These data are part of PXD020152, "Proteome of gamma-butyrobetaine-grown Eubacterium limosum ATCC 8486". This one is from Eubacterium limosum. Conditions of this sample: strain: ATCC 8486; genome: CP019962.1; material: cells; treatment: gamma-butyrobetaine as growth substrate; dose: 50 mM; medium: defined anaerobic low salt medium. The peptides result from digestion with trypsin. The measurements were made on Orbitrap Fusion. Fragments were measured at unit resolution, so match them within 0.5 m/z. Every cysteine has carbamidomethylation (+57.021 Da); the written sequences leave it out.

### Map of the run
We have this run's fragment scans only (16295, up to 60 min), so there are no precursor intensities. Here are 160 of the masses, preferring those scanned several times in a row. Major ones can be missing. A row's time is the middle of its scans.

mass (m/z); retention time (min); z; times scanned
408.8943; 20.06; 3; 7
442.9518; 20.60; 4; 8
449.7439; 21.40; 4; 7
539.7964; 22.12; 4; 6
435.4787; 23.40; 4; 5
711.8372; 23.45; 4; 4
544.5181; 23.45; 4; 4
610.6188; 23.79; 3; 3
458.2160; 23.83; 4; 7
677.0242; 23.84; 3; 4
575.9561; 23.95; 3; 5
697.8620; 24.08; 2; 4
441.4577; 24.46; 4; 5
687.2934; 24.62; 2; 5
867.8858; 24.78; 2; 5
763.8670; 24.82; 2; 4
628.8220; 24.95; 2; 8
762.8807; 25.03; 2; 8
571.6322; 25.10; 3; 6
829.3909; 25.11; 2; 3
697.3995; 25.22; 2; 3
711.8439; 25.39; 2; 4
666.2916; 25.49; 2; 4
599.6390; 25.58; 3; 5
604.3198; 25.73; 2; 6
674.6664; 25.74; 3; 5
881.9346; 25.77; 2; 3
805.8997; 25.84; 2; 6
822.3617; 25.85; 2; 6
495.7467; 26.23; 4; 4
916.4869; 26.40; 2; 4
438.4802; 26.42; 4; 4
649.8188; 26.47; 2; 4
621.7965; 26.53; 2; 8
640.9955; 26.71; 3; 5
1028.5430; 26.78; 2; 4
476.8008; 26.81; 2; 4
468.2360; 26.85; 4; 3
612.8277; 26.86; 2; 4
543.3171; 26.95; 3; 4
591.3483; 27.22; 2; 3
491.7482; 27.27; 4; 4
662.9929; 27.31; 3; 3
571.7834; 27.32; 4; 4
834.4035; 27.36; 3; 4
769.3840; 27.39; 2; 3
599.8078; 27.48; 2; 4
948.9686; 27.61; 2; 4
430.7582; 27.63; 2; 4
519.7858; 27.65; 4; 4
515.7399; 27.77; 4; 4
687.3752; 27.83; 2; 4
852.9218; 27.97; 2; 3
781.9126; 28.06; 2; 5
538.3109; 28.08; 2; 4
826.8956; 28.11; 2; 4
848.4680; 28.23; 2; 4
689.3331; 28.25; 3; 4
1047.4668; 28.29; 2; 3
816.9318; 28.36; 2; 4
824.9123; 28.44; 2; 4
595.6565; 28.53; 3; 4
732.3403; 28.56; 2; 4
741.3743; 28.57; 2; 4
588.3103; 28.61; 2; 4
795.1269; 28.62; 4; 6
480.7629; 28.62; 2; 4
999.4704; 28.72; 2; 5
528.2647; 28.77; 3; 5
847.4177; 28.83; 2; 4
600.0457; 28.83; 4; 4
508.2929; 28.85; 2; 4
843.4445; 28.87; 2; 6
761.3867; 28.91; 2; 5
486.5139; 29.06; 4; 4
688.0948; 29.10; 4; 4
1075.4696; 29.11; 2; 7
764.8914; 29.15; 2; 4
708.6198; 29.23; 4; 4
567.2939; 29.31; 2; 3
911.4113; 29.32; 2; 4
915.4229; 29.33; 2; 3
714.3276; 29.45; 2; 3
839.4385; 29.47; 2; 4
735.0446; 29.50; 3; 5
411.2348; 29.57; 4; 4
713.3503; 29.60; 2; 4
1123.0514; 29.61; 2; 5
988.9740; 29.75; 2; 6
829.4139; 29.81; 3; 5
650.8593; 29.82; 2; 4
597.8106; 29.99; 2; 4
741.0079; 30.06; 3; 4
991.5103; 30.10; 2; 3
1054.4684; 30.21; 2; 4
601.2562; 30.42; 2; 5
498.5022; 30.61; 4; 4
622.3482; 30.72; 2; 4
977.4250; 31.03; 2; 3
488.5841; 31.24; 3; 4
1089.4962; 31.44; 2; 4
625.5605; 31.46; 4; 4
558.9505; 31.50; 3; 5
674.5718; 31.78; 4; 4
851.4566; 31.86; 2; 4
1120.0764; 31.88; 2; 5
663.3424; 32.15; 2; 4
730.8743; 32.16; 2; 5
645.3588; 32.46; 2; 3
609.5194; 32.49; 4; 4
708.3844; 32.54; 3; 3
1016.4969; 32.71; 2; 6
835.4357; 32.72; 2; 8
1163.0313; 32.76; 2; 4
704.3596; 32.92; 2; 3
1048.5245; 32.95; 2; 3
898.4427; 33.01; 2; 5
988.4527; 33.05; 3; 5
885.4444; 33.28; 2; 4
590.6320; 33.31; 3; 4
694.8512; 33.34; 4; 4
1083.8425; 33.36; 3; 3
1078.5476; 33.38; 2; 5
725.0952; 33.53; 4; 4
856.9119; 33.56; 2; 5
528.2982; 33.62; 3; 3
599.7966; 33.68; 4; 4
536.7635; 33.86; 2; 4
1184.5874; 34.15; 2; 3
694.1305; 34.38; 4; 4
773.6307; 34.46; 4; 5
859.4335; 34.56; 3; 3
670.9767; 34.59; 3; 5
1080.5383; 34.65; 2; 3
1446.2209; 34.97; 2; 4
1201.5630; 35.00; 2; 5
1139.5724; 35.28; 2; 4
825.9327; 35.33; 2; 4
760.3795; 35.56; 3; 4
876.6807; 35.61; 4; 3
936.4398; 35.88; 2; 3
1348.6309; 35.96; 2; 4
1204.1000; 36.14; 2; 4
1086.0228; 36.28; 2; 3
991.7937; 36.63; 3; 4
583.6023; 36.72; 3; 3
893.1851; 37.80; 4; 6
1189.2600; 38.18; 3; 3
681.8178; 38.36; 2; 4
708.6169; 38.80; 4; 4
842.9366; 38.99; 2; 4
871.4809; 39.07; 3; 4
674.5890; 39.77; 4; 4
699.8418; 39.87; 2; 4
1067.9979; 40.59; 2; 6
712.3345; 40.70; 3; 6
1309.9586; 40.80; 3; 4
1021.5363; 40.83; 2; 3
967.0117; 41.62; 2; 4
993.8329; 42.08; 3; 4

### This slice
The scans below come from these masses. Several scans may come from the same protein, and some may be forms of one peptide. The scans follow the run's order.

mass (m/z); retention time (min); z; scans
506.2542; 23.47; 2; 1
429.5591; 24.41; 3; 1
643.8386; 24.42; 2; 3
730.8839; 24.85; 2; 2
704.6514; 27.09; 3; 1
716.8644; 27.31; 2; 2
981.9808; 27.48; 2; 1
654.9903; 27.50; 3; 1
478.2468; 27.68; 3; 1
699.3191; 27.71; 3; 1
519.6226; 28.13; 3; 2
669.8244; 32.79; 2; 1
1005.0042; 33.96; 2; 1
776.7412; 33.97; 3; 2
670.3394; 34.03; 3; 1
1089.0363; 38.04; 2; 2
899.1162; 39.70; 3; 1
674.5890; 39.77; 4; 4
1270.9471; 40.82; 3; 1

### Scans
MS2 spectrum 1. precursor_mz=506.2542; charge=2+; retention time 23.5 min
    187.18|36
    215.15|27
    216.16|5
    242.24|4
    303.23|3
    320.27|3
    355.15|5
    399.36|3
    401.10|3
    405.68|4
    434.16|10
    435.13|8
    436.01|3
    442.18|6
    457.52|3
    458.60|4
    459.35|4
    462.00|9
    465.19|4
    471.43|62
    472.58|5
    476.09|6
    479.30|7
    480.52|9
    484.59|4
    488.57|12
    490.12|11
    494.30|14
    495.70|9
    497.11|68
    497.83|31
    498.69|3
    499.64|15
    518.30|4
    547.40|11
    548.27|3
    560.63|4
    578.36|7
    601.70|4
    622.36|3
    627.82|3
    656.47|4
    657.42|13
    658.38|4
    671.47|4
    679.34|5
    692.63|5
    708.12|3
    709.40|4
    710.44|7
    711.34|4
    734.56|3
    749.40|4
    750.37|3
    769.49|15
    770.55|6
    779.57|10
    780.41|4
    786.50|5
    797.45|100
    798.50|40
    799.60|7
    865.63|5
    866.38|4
Putative peptide: DVSYITGEK (confident)
What each peak is:
797.45: y7
497.11: prec-H2O++
798.50: y7 M+1
187.18: a2
215.15: b2
547.40: y5
434.16: y4
710.44: y6
578.36: b5
679.34: b6
465.19: b4
711.34: y6 M+1
548.27: y5 M+1

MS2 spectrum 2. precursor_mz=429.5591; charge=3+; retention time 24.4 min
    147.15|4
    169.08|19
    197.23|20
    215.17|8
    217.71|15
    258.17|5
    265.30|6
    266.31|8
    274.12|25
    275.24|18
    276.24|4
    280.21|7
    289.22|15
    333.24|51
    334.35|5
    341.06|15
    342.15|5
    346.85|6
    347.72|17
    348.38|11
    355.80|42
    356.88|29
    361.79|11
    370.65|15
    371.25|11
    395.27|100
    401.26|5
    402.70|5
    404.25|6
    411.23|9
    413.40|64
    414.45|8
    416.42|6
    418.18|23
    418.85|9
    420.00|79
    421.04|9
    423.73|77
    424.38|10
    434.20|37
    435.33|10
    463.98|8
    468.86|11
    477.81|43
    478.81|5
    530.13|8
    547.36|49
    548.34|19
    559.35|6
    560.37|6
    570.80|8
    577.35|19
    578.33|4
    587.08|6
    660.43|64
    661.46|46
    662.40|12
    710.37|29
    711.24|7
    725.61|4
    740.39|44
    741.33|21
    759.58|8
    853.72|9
Against scan 1, the neutral mass is about 275.16 Da heavier. The peaks in common include that scan's y4, y5 and y6. Moved by the same mass: scan 1's b4 to 740.39 (b6 here).
Putative peptide: FKDVSYITGEK (confident)
What each peak is:
423.73: prec-H2O+++
333.24: y3
547.36: y5
740.39: b6
477.81: b8++
355.80: y6++
434.20: y4
710.37: y6
274.12: y5++
741.33: b6 M+1
577.35: b5
548.34: y5 M+1
289.22: b5++
370.65: b6++
217.71: y4++
468.86: b8-H2O++
361.79: b6-H2O++
435.33: y4 M+1
711.24: y6 M+1
280.21: b5-H2O++
559.35: b5-H2O
346.85: y6-H2O++
265.30: y5-H2O++
578.33: b5 M+1
147.15: y1

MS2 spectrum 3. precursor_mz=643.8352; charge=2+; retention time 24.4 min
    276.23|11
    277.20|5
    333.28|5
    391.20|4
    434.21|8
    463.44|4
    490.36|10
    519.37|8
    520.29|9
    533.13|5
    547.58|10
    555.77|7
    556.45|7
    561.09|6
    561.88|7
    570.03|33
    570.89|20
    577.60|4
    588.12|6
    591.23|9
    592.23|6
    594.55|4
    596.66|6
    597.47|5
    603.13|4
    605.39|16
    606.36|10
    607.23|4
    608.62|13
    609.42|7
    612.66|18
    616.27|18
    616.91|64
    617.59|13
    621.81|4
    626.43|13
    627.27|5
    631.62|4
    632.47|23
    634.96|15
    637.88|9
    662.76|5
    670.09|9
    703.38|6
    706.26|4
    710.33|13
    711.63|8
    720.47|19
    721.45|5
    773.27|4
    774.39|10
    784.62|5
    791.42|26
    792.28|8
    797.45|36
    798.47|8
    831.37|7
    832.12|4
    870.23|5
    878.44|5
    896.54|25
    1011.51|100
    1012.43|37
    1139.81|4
The same neutral mass as scan 2, in a different charge state and at about the same time. Shared peaks include that scan's y3, y4 and y6.
Putative peptide: FKDVSYITGEK (confident)
What each peak is:
1011.51: y9
1012.43: y9 M+1
797.45: y7
896.54: y8
634.96: prec-H2O++
710.33: y6
276.23: y2 or b2
490.36: b4
798.47: y7 M+1
434.21: y4
878.44: y8-H2O
333.28: y3
391.20: b3

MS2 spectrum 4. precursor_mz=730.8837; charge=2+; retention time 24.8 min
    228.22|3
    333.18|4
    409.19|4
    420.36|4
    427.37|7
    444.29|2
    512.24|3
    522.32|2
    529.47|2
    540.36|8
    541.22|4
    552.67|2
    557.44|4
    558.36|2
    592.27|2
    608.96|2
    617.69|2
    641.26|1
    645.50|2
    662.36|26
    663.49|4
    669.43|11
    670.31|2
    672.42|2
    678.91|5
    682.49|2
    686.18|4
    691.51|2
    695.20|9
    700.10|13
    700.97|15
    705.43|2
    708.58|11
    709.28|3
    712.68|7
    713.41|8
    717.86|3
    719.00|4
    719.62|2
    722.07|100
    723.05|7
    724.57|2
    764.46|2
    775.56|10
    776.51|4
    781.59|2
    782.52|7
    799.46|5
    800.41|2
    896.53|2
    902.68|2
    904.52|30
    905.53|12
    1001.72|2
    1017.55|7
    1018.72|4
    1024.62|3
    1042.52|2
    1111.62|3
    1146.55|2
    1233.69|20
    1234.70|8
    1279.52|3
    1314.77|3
Putative peptide: QVSEIEINQSSVK (confident)
What each peak is:
722.07: prec-H2O++
904.52: y8
662.36: y6
1233.69: y11
905.53: y8 M+1
669.43: b6-NH3
775.56: y7
1234.70: y11 M+1
540.36: b5-NH3
782.52: b7-NH3
1017.55: y9
799.46: b7
663.49: y6 M+1
420.36: y4
333.18: y3
776.51: y7 M+1
557.44: b5
1018.72: y9 M+1
541.22: b5-NH3 M+1
1024.62: b9-NH3
1111.62: b10-NH3
444.29: b4
896.53: b8-NH3
1146.55: y10
670.31: b6-NH3 M+1
800.41: b7 M+1

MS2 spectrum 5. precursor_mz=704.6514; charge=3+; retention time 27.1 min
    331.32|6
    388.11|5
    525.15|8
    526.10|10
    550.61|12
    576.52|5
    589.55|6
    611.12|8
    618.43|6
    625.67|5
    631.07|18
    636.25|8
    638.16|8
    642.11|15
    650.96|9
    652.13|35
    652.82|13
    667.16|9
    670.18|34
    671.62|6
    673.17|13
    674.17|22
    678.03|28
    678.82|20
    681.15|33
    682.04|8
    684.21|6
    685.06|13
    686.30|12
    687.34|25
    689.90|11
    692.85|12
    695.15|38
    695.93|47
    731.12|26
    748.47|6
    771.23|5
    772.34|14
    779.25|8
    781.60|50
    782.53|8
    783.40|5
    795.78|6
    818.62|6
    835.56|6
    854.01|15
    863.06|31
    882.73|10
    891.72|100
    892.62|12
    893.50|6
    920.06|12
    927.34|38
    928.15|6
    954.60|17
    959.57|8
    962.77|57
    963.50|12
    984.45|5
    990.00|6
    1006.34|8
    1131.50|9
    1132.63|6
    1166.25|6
Putative peptide: GMAAGYTISLPSDDSQHM[Oxidation]SK (confident)
What each peak is:
891.72: y16++
962.77: y18++
781.60: y14++
927.34: y17++
652.13: b7
863.06: y15++
731.12: y13++
674.17: y12++
631.07: y11++
642.11: y18+++
854.01: y15-H2O++
772.34: y14-H2O++
963.50: y8
1131.50: b12-H2O
331.32: b4
618.43: y17+++
1132.63: b12-H2O M+1
388.11: b5

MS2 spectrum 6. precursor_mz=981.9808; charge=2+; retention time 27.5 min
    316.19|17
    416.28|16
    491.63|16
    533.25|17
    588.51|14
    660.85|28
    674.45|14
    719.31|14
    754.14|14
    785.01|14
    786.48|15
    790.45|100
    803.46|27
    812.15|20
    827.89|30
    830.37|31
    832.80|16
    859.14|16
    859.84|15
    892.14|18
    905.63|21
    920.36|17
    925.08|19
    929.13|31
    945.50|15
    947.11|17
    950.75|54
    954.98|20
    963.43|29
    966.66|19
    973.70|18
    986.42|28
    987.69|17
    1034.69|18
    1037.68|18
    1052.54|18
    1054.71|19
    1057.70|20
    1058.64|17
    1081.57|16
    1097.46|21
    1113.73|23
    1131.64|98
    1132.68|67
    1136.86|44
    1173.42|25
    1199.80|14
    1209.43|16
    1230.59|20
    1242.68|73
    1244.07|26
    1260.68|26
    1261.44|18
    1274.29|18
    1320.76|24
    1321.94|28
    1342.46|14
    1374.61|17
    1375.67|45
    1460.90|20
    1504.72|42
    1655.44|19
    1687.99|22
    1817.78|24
Putative peptide: FVLVEDEPEDGLSKEEK (confident)
What each peak is:
790.45: y7
1131.64: y10
1242.68: y11-H2O
1132.68: y10 M+1
1375.67: y12
1504.72: y13
1260.68: y11
1687.99: b15
905.63: y8
1230.59: b11
1034.69: y9
533.25: y4
859.14: y15++
588.51: b5

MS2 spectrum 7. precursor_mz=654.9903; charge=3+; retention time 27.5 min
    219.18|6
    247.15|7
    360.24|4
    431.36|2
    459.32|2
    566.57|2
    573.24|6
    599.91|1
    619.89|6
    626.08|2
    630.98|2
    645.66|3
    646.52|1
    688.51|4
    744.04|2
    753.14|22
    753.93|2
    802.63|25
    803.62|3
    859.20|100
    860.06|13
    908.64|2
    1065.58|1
Putative peptide: FVLVEDEPEDGLSKEEK (confident)
What each peak is:
859.20: y15++
802.63: y14++
753.14: y13++
247.15: b2
573.24: y15+++
219.18: a2
688.51: y12++
360.24: b3
630.98: y11++
459.32: b4

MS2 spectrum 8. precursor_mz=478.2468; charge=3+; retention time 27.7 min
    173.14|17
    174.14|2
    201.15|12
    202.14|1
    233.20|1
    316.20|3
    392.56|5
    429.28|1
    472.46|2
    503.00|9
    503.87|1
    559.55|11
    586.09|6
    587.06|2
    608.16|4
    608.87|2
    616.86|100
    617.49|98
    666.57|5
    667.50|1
Putative peptide: TVDLGTHNMFIGK (probable)
What each peak is:
616.86: y11++
173.14: a2
201.15: b2
559.55: y10++
503.00: y9++
666.57: y12++
316.20: b3
472.46: prec-H2O+++

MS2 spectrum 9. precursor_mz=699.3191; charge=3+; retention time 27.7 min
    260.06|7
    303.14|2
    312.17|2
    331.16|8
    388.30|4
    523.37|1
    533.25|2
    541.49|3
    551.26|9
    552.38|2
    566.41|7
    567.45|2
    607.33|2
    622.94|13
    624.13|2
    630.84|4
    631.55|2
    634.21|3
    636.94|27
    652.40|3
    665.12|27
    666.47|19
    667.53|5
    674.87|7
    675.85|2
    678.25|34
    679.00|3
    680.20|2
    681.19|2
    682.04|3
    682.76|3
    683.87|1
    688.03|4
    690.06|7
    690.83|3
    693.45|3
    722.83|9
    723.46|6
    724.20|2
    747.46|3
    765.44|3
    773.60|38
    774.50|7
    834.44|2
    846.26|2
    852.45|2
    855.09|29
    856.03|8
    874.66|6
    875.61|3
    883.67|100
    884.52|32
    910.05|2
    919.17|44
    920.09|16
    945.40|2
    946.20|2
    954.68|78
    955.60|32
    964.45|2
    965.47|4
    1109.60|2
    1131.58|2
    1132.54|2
Against scan 5, the neutral mass is about 16.00 Da lighter. The peaks in common include scan 5's b4, b5 and b7. Shifted by that mass, divided by the ion's charge: scan 5's y11++ to 622.94, y12++ to 666.47, y13++ to 722.83, y14++ to 773.60, y15++ to 855.09.
Putative peptide: GMAAGYTISLPSDDSQHMSK (probable)
What each peak is:
883.67: y16++
954.68: y18++
919.17: y17++
773.60: y14++
855.09: y15++
636.94: y18+++
666.47: y12++
622.94: y11++
551.26: b6
722.83: y13++
331.16: b4
260.06: b3
965.47: b10
388.30: b5
747.46: b8-H2O
765.44: b8
652.40: b7
634.21: b7-H2O
852.45: b9
552.38: b6 M+1

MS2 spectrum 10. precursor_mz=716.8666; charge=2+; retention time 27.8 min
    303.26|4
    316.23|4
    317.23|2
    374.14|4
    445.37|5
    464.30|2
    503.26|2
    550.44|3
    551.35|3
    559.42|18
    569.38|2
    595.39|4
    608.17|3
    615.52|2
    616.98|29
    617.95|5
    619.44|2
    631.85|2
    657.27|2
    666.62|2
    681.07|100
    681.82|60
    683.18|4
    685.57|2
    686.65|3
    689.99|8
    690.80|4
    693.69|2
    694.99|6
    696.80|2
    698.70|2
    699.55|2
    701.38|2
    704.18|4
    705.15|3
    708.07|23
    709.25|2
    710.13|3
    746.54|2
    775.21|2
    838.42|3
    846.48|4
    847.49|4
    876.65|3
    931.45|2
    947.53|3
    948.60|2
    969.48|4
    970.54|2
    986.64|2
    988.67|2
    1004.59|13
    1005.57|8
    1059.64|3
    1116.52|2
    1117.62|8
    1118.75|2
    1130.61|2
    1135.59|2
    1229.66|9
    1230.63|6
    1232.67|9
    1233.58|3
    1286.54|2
Putative peptide: TVDLGTHNMFIGK (confident)
What each peak is:
616.98: y11++
708.07: prec-H2O++
559.42: y10++ or a6
1004.59: y9
1229.66: b11
1232.67: y11
1005.57: y9 M+1
1117.62: y10
1230.63: b11 M+1
846.48: y7
969.48: b9
316.23: b3
595.39: y5
947.53: y8
1233.58: y11 M+1
838.42: b8
948.60: y8 M+1
464.30: y4
970.54: b9 M+1
317.23: y3
1286.54: b12
1118.75: y10 M+1
569.38: b6-H2O
1116.52: b10

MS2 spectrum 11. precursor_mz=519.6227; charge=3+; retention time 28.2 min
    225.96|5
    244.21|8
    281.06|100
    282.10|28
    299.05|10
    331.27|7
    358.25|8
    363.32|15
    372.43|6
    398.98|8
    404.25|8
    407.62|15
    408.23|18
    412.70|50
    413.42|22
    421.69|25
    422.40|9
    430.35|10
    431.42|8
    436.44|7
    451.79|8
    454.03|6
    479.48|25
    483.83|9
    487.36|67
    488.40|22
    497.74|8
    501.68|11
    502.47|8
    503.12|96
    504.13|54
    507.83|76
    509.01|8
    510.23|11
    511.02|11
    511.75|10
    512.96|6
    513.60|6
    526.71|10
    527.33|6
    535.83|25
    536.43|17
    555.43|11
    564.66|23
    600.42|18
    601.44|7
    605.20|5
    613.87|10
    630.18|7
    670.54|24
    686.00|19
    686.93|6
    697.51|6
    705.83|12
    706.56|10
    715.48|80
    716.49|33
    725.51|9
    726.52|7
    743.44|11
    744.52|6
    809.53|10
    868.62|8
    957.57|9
Putative peptide: DKPLDSSVDLGVIAK (confident)
What each peak is:
715.48: y7
487.36: y5
412.70: b8-H2O++
716.49: y7 M+1
421.69: b8++
535.83: b10++
479.48: b9++
670.54: b13++
564.66: b11++
488.40: y5 M+1
600.42: y6
408.23: y8++
363.32: b7-H2O++
705.83: b14++
743.44: b7
555.43: b11-H2O++
613.87: b12++
430.35: y4
957.57: b9
358.25: y7++
601.44: y6 M+1
331.27: y3
744.52: b7 M+1
372.43: b7++

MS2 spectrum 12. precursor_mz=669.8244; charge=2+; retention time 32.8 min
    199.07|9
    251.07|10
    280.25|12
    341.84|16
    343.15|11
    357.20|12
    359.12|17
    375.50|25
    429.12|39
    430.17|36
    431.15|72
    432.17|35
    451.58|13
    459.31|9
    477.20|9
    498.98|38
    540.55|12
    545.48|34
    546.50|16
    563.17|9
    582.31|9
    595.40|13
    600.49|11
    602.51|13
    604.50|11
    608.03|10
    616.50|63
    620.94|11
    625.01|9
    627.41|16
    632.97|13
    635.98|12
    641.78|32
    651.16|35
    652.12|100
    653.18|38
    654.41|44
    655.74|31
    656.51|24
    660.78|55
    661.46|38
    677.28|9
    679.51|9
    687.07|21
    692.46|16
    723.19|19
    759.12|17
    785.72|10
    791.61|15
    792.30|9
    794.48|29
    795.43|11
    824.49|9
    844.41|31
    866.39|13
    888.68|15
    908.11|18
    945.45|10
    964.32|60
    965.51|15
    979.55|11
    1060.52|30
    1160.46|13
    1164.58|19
Putative peptide: N[Deamidated]YSEEVAAVIDK (unlikely)
What each peak is:
616.50: y6
964.32: b9
660.78: prec-H2O++
545.48: y5
844.41: y8
1060.52: y10
794.48: b7
375.50: y3
723.19: b6
546.50: y5 M+1
965.51: b9 M+1
357.20: y3-H2O
795.43: b7 M+1
251.07: a2
477.20: b4-H2O

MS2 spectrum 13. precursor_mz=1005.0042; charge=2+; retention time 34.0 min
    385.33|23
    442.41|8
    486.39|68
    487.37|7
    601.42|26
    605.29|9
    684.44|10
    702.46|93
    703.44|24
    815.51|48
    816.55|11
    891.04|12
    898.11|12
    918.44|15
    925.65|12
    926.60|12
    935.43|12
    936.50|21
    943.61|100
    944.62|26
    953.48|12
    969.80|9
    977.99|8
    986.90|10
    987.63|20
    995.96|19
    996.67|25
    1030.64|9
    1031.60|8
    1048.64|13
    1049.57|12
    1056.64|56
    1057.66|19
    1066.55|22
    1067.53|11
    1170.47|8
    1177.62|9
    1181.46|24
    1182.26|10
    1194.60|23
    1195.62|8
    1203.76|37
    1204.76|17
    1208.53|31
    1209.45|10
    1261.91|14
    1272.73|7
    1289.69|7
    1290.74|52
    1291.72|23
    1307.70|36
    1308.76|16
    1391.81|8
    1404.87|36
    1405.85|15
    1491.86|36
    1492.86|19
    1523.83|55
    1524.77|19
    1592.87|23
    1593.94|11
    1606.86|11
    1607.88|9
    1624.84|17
Putative peptide: IN[Deamidated]GMTSNSFIQITDTPLR (probable)
What each peak is:
943.61: y8
702.46: y6
486.39: y4
1056.64: y9
1523.83: b14
1290.74: y11
815.51: y7
1203.76: y10
1307.70: b12
1491.86: y13
1404.87: y12
944.62: y8 M+1
601.42: y5
703.44: y6 M+1
1592.87: y14
1194.60: b11
385.33: y3
1291.72: y11 M+1
1066.55: b10
936.50: b9-NH3
1492.86: y13 M+1
1057.66: y9 M+1
995.96: prec-H2O++
1524.77: b14 M+1
1204.76: y10 M+1
1624.84: b15
1308.76: b12 M+1
1405.85: y12 M+1
1048.64: b10-H2O
935.43: b9-H2O
926.60: y8-NH3
953.48: b9
925.65: y8-H2O
891.04: y16++
1593.94: y14 M+1
1067.53: b10 M+1
816.55: y7 M+1
1606.86: b15-H2O
684.44: y6-H2O
1607.88: b15-H2O M+1
1177.62: b11-NH3
605.29: b6
1391.81: b13-NH3
1195.62: b11 M+1
487.37: y4 M+1
1289.69: b12-H2O
1272.73: y11-H2O

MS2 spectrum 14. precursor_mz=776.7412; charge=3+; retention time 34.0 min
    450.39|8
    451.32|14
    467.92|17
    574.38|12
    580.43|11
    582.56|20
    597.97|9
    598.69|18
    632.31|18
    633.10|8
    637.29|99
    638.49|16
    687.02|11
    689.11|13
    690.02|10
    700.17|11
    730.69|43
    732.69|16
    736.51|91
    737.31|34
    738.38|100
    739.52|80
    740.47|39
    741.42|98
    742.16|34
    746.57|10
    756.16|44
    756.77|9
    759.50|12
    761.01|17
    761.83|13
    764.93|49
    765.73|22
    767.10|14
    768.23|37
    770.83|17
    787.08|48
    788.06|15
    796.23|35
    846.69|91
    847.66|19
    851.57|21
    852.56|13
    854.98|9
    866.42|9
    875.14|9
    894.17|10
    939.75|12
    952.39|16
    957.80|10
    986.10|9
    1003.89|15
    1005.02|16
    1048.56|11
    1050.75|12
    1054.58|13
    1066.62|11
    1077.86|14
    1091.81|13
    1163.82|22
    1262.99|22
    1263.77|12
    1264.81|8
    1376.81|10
Putative peptide: LVEISEHLLEVNTITGEEFR (confident)
What each peak is:
738.38: y6
637.29: y5
846.69: b15++
787.08: b14-H2O++
730.69: b13-H2O++
796.23: b14++
1163.82: b10
1262.99: b11
851.57: y7
582.56: b10++
632.31: b11++
761.01: y13++
638.49: y5 M+1
1077.86: b19++
451.32: y3
689.11: b12++
852.56: y7 M+1
939.75: b17++
1066.62: y9
580.43: y4
1048.56: y9-H2O
894.17: y15++
1376.81: b12
875.14: b16++

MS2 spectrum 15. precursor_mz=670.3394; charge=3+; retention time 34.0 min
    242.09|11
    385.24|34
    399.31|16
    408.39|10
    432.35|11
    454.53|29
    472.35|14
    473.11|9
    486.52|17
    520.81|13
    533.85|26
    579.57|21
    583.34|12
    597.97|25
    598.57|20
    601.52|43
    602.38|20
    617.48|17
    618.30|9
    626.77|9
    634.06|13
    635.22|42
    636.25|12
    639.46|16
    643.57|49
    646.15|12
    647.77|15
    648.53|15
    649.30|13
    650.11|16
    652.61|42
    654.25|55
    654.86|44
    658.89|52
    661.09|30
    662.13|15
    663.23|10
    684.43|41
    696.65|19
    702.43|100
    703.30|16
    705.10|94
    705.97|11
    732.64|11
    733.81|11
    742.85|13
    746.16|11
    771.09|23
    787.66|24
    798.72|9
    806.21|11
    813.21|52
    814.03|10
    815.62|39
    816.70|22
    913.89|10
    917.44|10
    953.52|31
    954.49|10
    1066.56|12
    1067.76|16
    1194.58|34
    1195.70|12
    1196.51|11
The same neutral mass as scan 13, at another charge and at about the same time. The peaks in common include scan 13's b9, b10, b11, y3, y4, y5, y6 and y7.
Putative peptide: IN[Deamidated]GMTSNSFIQITDTPLR (likely); else INGMTSN[Deamidated]SFIQITDTPLR (unlikely)
Localization is not certain.
What each peak is under the best match:
702.43: y6
705.10: b13++
654.25: b12++
813.21: b15++
601.52: y5
815.62: y7
1194.58: b11
385.24: y3
953.52: b9
533.85: b10++
597.97: b11++
816.70: y7 M+1
486.52: y4
472.35: y8++
1066.56: b10
646.15: y11++
583.34: y5-H2O
1195.70: b11 M+1
806.21: b8
954.49: b9 M+1
408.39: y7++

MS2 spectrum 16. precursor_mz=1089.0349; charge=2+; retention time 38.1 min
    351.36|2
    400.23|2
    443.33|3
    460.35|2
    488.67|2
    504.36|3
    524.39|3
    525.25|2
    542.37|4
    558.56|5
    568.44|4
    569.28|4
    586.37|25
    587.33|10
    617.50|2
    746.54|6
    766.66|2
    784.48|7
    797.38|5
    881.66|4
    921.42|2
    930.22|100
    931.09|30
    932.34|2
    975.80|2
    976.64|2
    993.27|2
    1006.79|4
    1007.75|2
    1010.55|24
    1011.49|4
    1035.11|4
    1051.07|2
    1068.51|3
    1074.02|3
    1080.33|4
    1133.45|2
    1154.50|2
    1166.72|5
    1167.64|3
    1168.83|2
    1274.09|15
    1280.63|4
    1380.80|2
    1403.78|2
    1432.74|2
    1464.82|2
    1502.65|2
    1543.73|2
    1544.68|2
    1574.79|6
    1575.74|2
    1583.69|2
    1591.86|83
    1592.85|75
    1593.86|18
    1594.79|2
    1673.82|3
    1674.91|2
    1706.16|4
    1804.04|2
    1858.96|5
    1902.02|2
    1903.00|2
Putative peptide: TGCPGLPNTLCFIELEVEK (confident)
What each peak is:
930.22: y16++
1591.86: y13
1592.85: y13 M+1
586.37: b6
587.33: b6 M+1
746.54: y6
1574.79: y13-NH3
1166.72: y9
1858.96: y16
797.38: b8
1006.79: y8
568.44: b6-H2O
1080.33: prec-H2O++
504.36: y4
1167.64: y9 M+1
1673.82: b15
617.50: y5
1575.74: y13-NH3 M+1
1902.02: b17
1007.75: y8 M+1
1674.91: b15 M+1
1903.00: b17 M+1

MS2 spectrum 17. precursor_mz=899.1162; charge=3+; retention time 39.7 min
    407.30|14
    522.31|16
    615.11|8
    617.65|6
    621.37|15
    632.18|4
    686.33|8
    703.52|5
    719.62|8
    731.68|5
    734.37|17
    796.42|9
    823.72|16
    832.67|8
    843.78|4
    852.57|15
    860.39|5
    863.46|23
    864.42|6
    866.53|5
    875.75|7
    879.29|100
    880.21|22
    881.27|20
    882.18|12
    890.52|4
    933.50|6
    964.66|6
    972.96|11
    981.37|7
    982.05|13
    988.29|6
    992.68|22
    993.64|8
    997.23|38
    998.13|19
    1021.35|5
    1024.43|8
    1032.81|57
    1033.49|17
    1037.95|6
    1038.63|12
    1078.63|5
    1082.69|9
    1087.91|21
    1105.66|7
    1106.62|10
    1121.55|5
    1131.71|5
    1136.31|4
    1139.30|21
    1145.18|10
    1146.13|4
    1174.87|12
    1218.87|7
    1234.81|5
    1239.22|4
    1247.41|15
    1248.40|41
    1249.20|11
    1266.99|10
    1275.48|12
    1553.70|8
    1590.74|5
Putative peptide: VTFANVAGADEEKEELEEIVDFLK (confident)
What each peak is:
1032.81: y18++
1248.40: y22++
997.23: y17++
863.46: y7
992.68: y8
1087.91: b20++
1139.30: y20++
734.37: y6
522.31: y4
852.57: b16++
621.37: y5
407.30: y3
1174.87: y21++
1275.48: b23++
1145.18: b21++
686.33: b7-NH3
993.64: y8 M+1
981.37: b18++
1105.66: y9
1218.87: b22++
875.75: y14++
864.42: y7 M+1
1037.95: b19++
1234.81: y10
1078.63: b20-H2O++
703.52: b7
1590.74: b15
1239.22: y22-H2O++

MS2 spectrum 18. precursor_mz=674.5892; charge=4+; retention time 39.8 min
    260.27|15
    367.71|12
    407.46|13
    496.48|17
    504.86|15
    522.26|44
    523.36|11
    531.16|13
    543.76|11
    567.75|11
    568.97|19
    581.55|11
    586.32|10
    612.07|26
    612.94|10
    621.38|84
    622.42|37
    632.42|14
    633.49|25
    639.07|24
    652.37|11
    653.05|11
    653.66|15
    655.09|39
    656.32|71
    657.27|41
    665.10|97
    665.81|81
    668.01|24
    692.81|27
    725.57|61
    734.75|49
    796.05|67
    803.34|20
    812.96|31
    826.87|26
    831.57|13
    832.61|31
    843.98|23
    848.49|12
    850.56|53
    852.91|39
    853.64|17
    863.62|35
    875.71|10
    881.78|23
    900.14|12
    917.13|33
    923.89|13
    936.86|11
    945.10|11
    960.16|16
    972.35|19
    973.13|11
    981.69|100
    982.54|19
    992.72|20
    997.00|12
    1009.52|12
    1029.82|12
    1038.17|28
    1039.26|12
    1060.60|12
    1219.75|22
Same neutral mass as scan 17, in a different charge state and at about the same time. Shared peaks include that scan's y3, y4, y5, y6, y7, y8, y14++ and y17++.
Putative peptide: VTFANVAGADEEKEELEEIVDFLK (confident)
What each peak is:
981.69: b18++
665.10: y17+++
621.38: y5
796.05: b15++
734.75: y6
522.26: y4
852.91: b16++
622.42: y5 M+1
863.62: y7
917.13: b17++
832.61: y22+++
1038.17: b19++
992.72: y8
260.27: y2
632.42: b6
407.46: y3
831.57: b9
997.00: y17++
523.36: y4 M+1
875.71: y14++

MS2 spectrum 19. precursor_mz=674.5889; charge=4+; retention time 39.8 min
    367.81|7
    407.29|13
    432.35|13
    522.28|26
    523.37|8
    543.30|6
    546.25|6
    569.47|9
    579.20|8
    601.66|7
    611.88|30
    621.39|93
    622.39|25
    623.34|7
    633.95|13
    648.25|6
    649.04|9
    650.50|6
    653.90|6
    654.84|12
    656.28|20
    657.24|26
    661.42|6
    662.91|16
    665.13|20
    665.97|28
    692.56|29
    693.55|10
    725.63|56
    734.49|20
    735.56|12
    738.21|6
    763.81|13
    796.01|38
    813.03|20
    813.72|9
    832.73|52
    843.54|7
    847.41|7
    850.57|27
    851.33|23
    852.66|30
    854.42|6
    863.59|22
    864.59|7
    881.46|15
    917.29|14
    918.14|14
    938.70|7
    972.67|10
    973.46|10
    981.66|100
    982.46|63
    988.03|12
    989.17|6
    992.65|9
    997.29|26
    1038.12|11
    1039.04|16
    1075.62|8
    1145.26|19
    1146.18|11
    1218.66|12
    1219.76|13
The same neutral mass as scan 17, in a different charge state and at about the same time. Shared peaks include that scan's b22++, y3, y4, y5, y6, y7, y8 and y17++.
Putative peptide: VTFANVAGADEEKEELEEIVDFLK (confident)
What each peak is:
981.66: b18++
621.39: y5
832.73: y22+++
796.01: b15++
852.66: b16++
522.28: y4
997.29: y17++
622.39: y5 M+1
863.59: y7
665.13: y17+++
734.49: y6
1145.26: b21++
917.29: b17++
432.35: y7++
407.29: y3
1218.66: b22++
735.56: y6 M+1
1038.12: b19++
972.67: b18-H2O++
992.65: y8
523.37: y4 M+1
1075.62: b11
864.59: y7 M+1
367.81: y6++
843.54: b16-H2O++

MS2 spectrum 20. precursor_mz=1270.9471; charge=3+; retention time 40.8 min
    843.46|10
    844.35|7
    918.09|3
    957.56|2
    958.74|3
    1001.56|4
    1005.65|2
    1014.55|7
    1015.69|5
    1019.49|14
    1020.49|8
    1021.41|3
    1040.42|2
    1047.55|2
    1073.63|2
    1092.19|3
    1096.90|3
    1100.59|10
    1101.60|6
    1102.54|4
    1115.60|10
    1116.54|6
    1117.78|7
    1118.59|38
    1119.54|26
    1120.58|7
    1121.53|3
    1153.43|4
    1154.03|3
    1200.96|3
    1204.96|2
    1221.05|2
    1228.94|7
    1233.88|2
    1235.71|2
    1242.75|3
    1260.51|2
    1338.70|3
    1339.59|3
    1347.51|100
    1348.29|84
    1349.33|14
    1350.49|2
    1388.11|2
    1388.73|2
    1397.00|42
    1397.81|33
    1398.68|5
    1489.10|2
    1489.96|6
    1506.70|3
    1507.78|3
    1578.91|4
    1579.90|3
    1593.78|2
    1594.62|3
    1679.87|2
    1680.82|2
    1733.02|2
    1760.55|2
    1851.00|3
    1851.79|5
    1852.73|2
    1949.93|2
Putative peptide: LAN[Deamidated]GDSFEAIVPQYLIDEQISDYITGNPDQNIEK (likely)
What each peak is:
1347.51: y23++
1397.00: y24++
1118.59: b11
1119.54: b11 M+1
1019.49: b10
1100.59: b11-H2O or b20-H2O++
1115.60: y10
843.46: y7
1020.49: b10 M+1
1014.55: y9
844.35: y7 M+1
1116.54: y10 M+1
1015.69: y9 M+1
1001.56: b10-H2O
918.09: y16++
1594.62: y14 M+1
1733.02: b16
957.56: y8
1593.78: y14

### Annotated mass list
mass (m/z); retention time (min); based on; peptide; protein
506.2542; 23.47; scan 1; DVSYITGEK; Flavin reductase (A0ABT5UQ14)
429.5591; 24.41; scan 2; FKDVSYITGEK; Flavin reductase (A0ABT5UQ14)
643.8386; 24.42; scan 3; FKDVSYITGEK; Flavin reductase (A0ABT5UQ14)
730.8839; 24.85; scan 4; QVSEIEINQSSVK; ftsH
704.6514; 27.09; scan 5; GMAAGYTISLPSDDSQHM[Oxidation]SK; ftsH
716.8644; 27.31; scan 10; TVDLGTHNMFIGK; Flavin reductase (A0ABT5UQ14)
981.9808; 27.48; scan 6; FVLVEDEPEDGLSKEEK; Flavin reductase (A0ABT5UQ14)
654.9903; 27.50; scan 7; FVLVEDEPEDGLSKEEK; Flavin reductase (A0ABT5UQ14)
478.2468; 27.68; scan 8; TVDLGTHNMFIGK; Flavin reductase (A0ABT5UQ14)
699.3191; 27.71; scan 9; GMAAGYTISLPSDDSQHMSK; ftsH
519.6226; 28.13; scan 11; DKPLDSSVDLGVIAK; ftsH
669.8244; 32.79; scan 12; N[Deamidated]YSEEVAAVIDK (only a guess); ftsH, if the peptide is right
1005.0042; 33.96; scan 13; IN[Deamidated]GMTSNSFIQITDTPLR; Flavin reductase (A0ABT5UQ14)
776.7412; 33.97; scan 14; LVEISEHLLEVNTITGEEFR; ftsH
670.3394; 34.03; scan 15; IN[Deamidated]GMTSNSFIQITDTPLR (site uncertain); Flavin reductase (A0ABT5UQ14)
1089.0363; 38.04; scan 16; TGCPGLPNTLCFIELEVEK; Flavin reductase (A0ABT5UQ14)
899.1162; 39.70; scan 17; VTFANVAGADEEKEELEEIVDFLK; ftsH
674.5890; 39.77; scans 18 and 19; VTFANVAGADEEKEELEEIVDFLK; ftsH
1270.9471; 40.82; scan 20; LAN[Deamidated]GDSFEAIVPQYLIDEQISDYITGNPDQNIEK (uncertain); ftsH, if the peptide is right

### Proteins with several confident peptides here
- Scans 1, 2, 3, 6, 7, 8, 10, 13, 15 and 16: 6 peptides of Flavin reductase (PTZ04_12360, A0ABT5UQ14). These scans cover residues 74-90, 115-132 and 180-222 of its 244 residues.
- Scans 4, 5, 9, 11, 14, 17, 18 and 19: 5 peptides of ATP-dependent zinc metalloprotease FtsH (ftsH, A0AAC9QTL7). These scans cover residues 48-60, 161-184, 349-363, 452-471 and 582-601 of its 627 residues. Scans 12 and 20 may belong here too.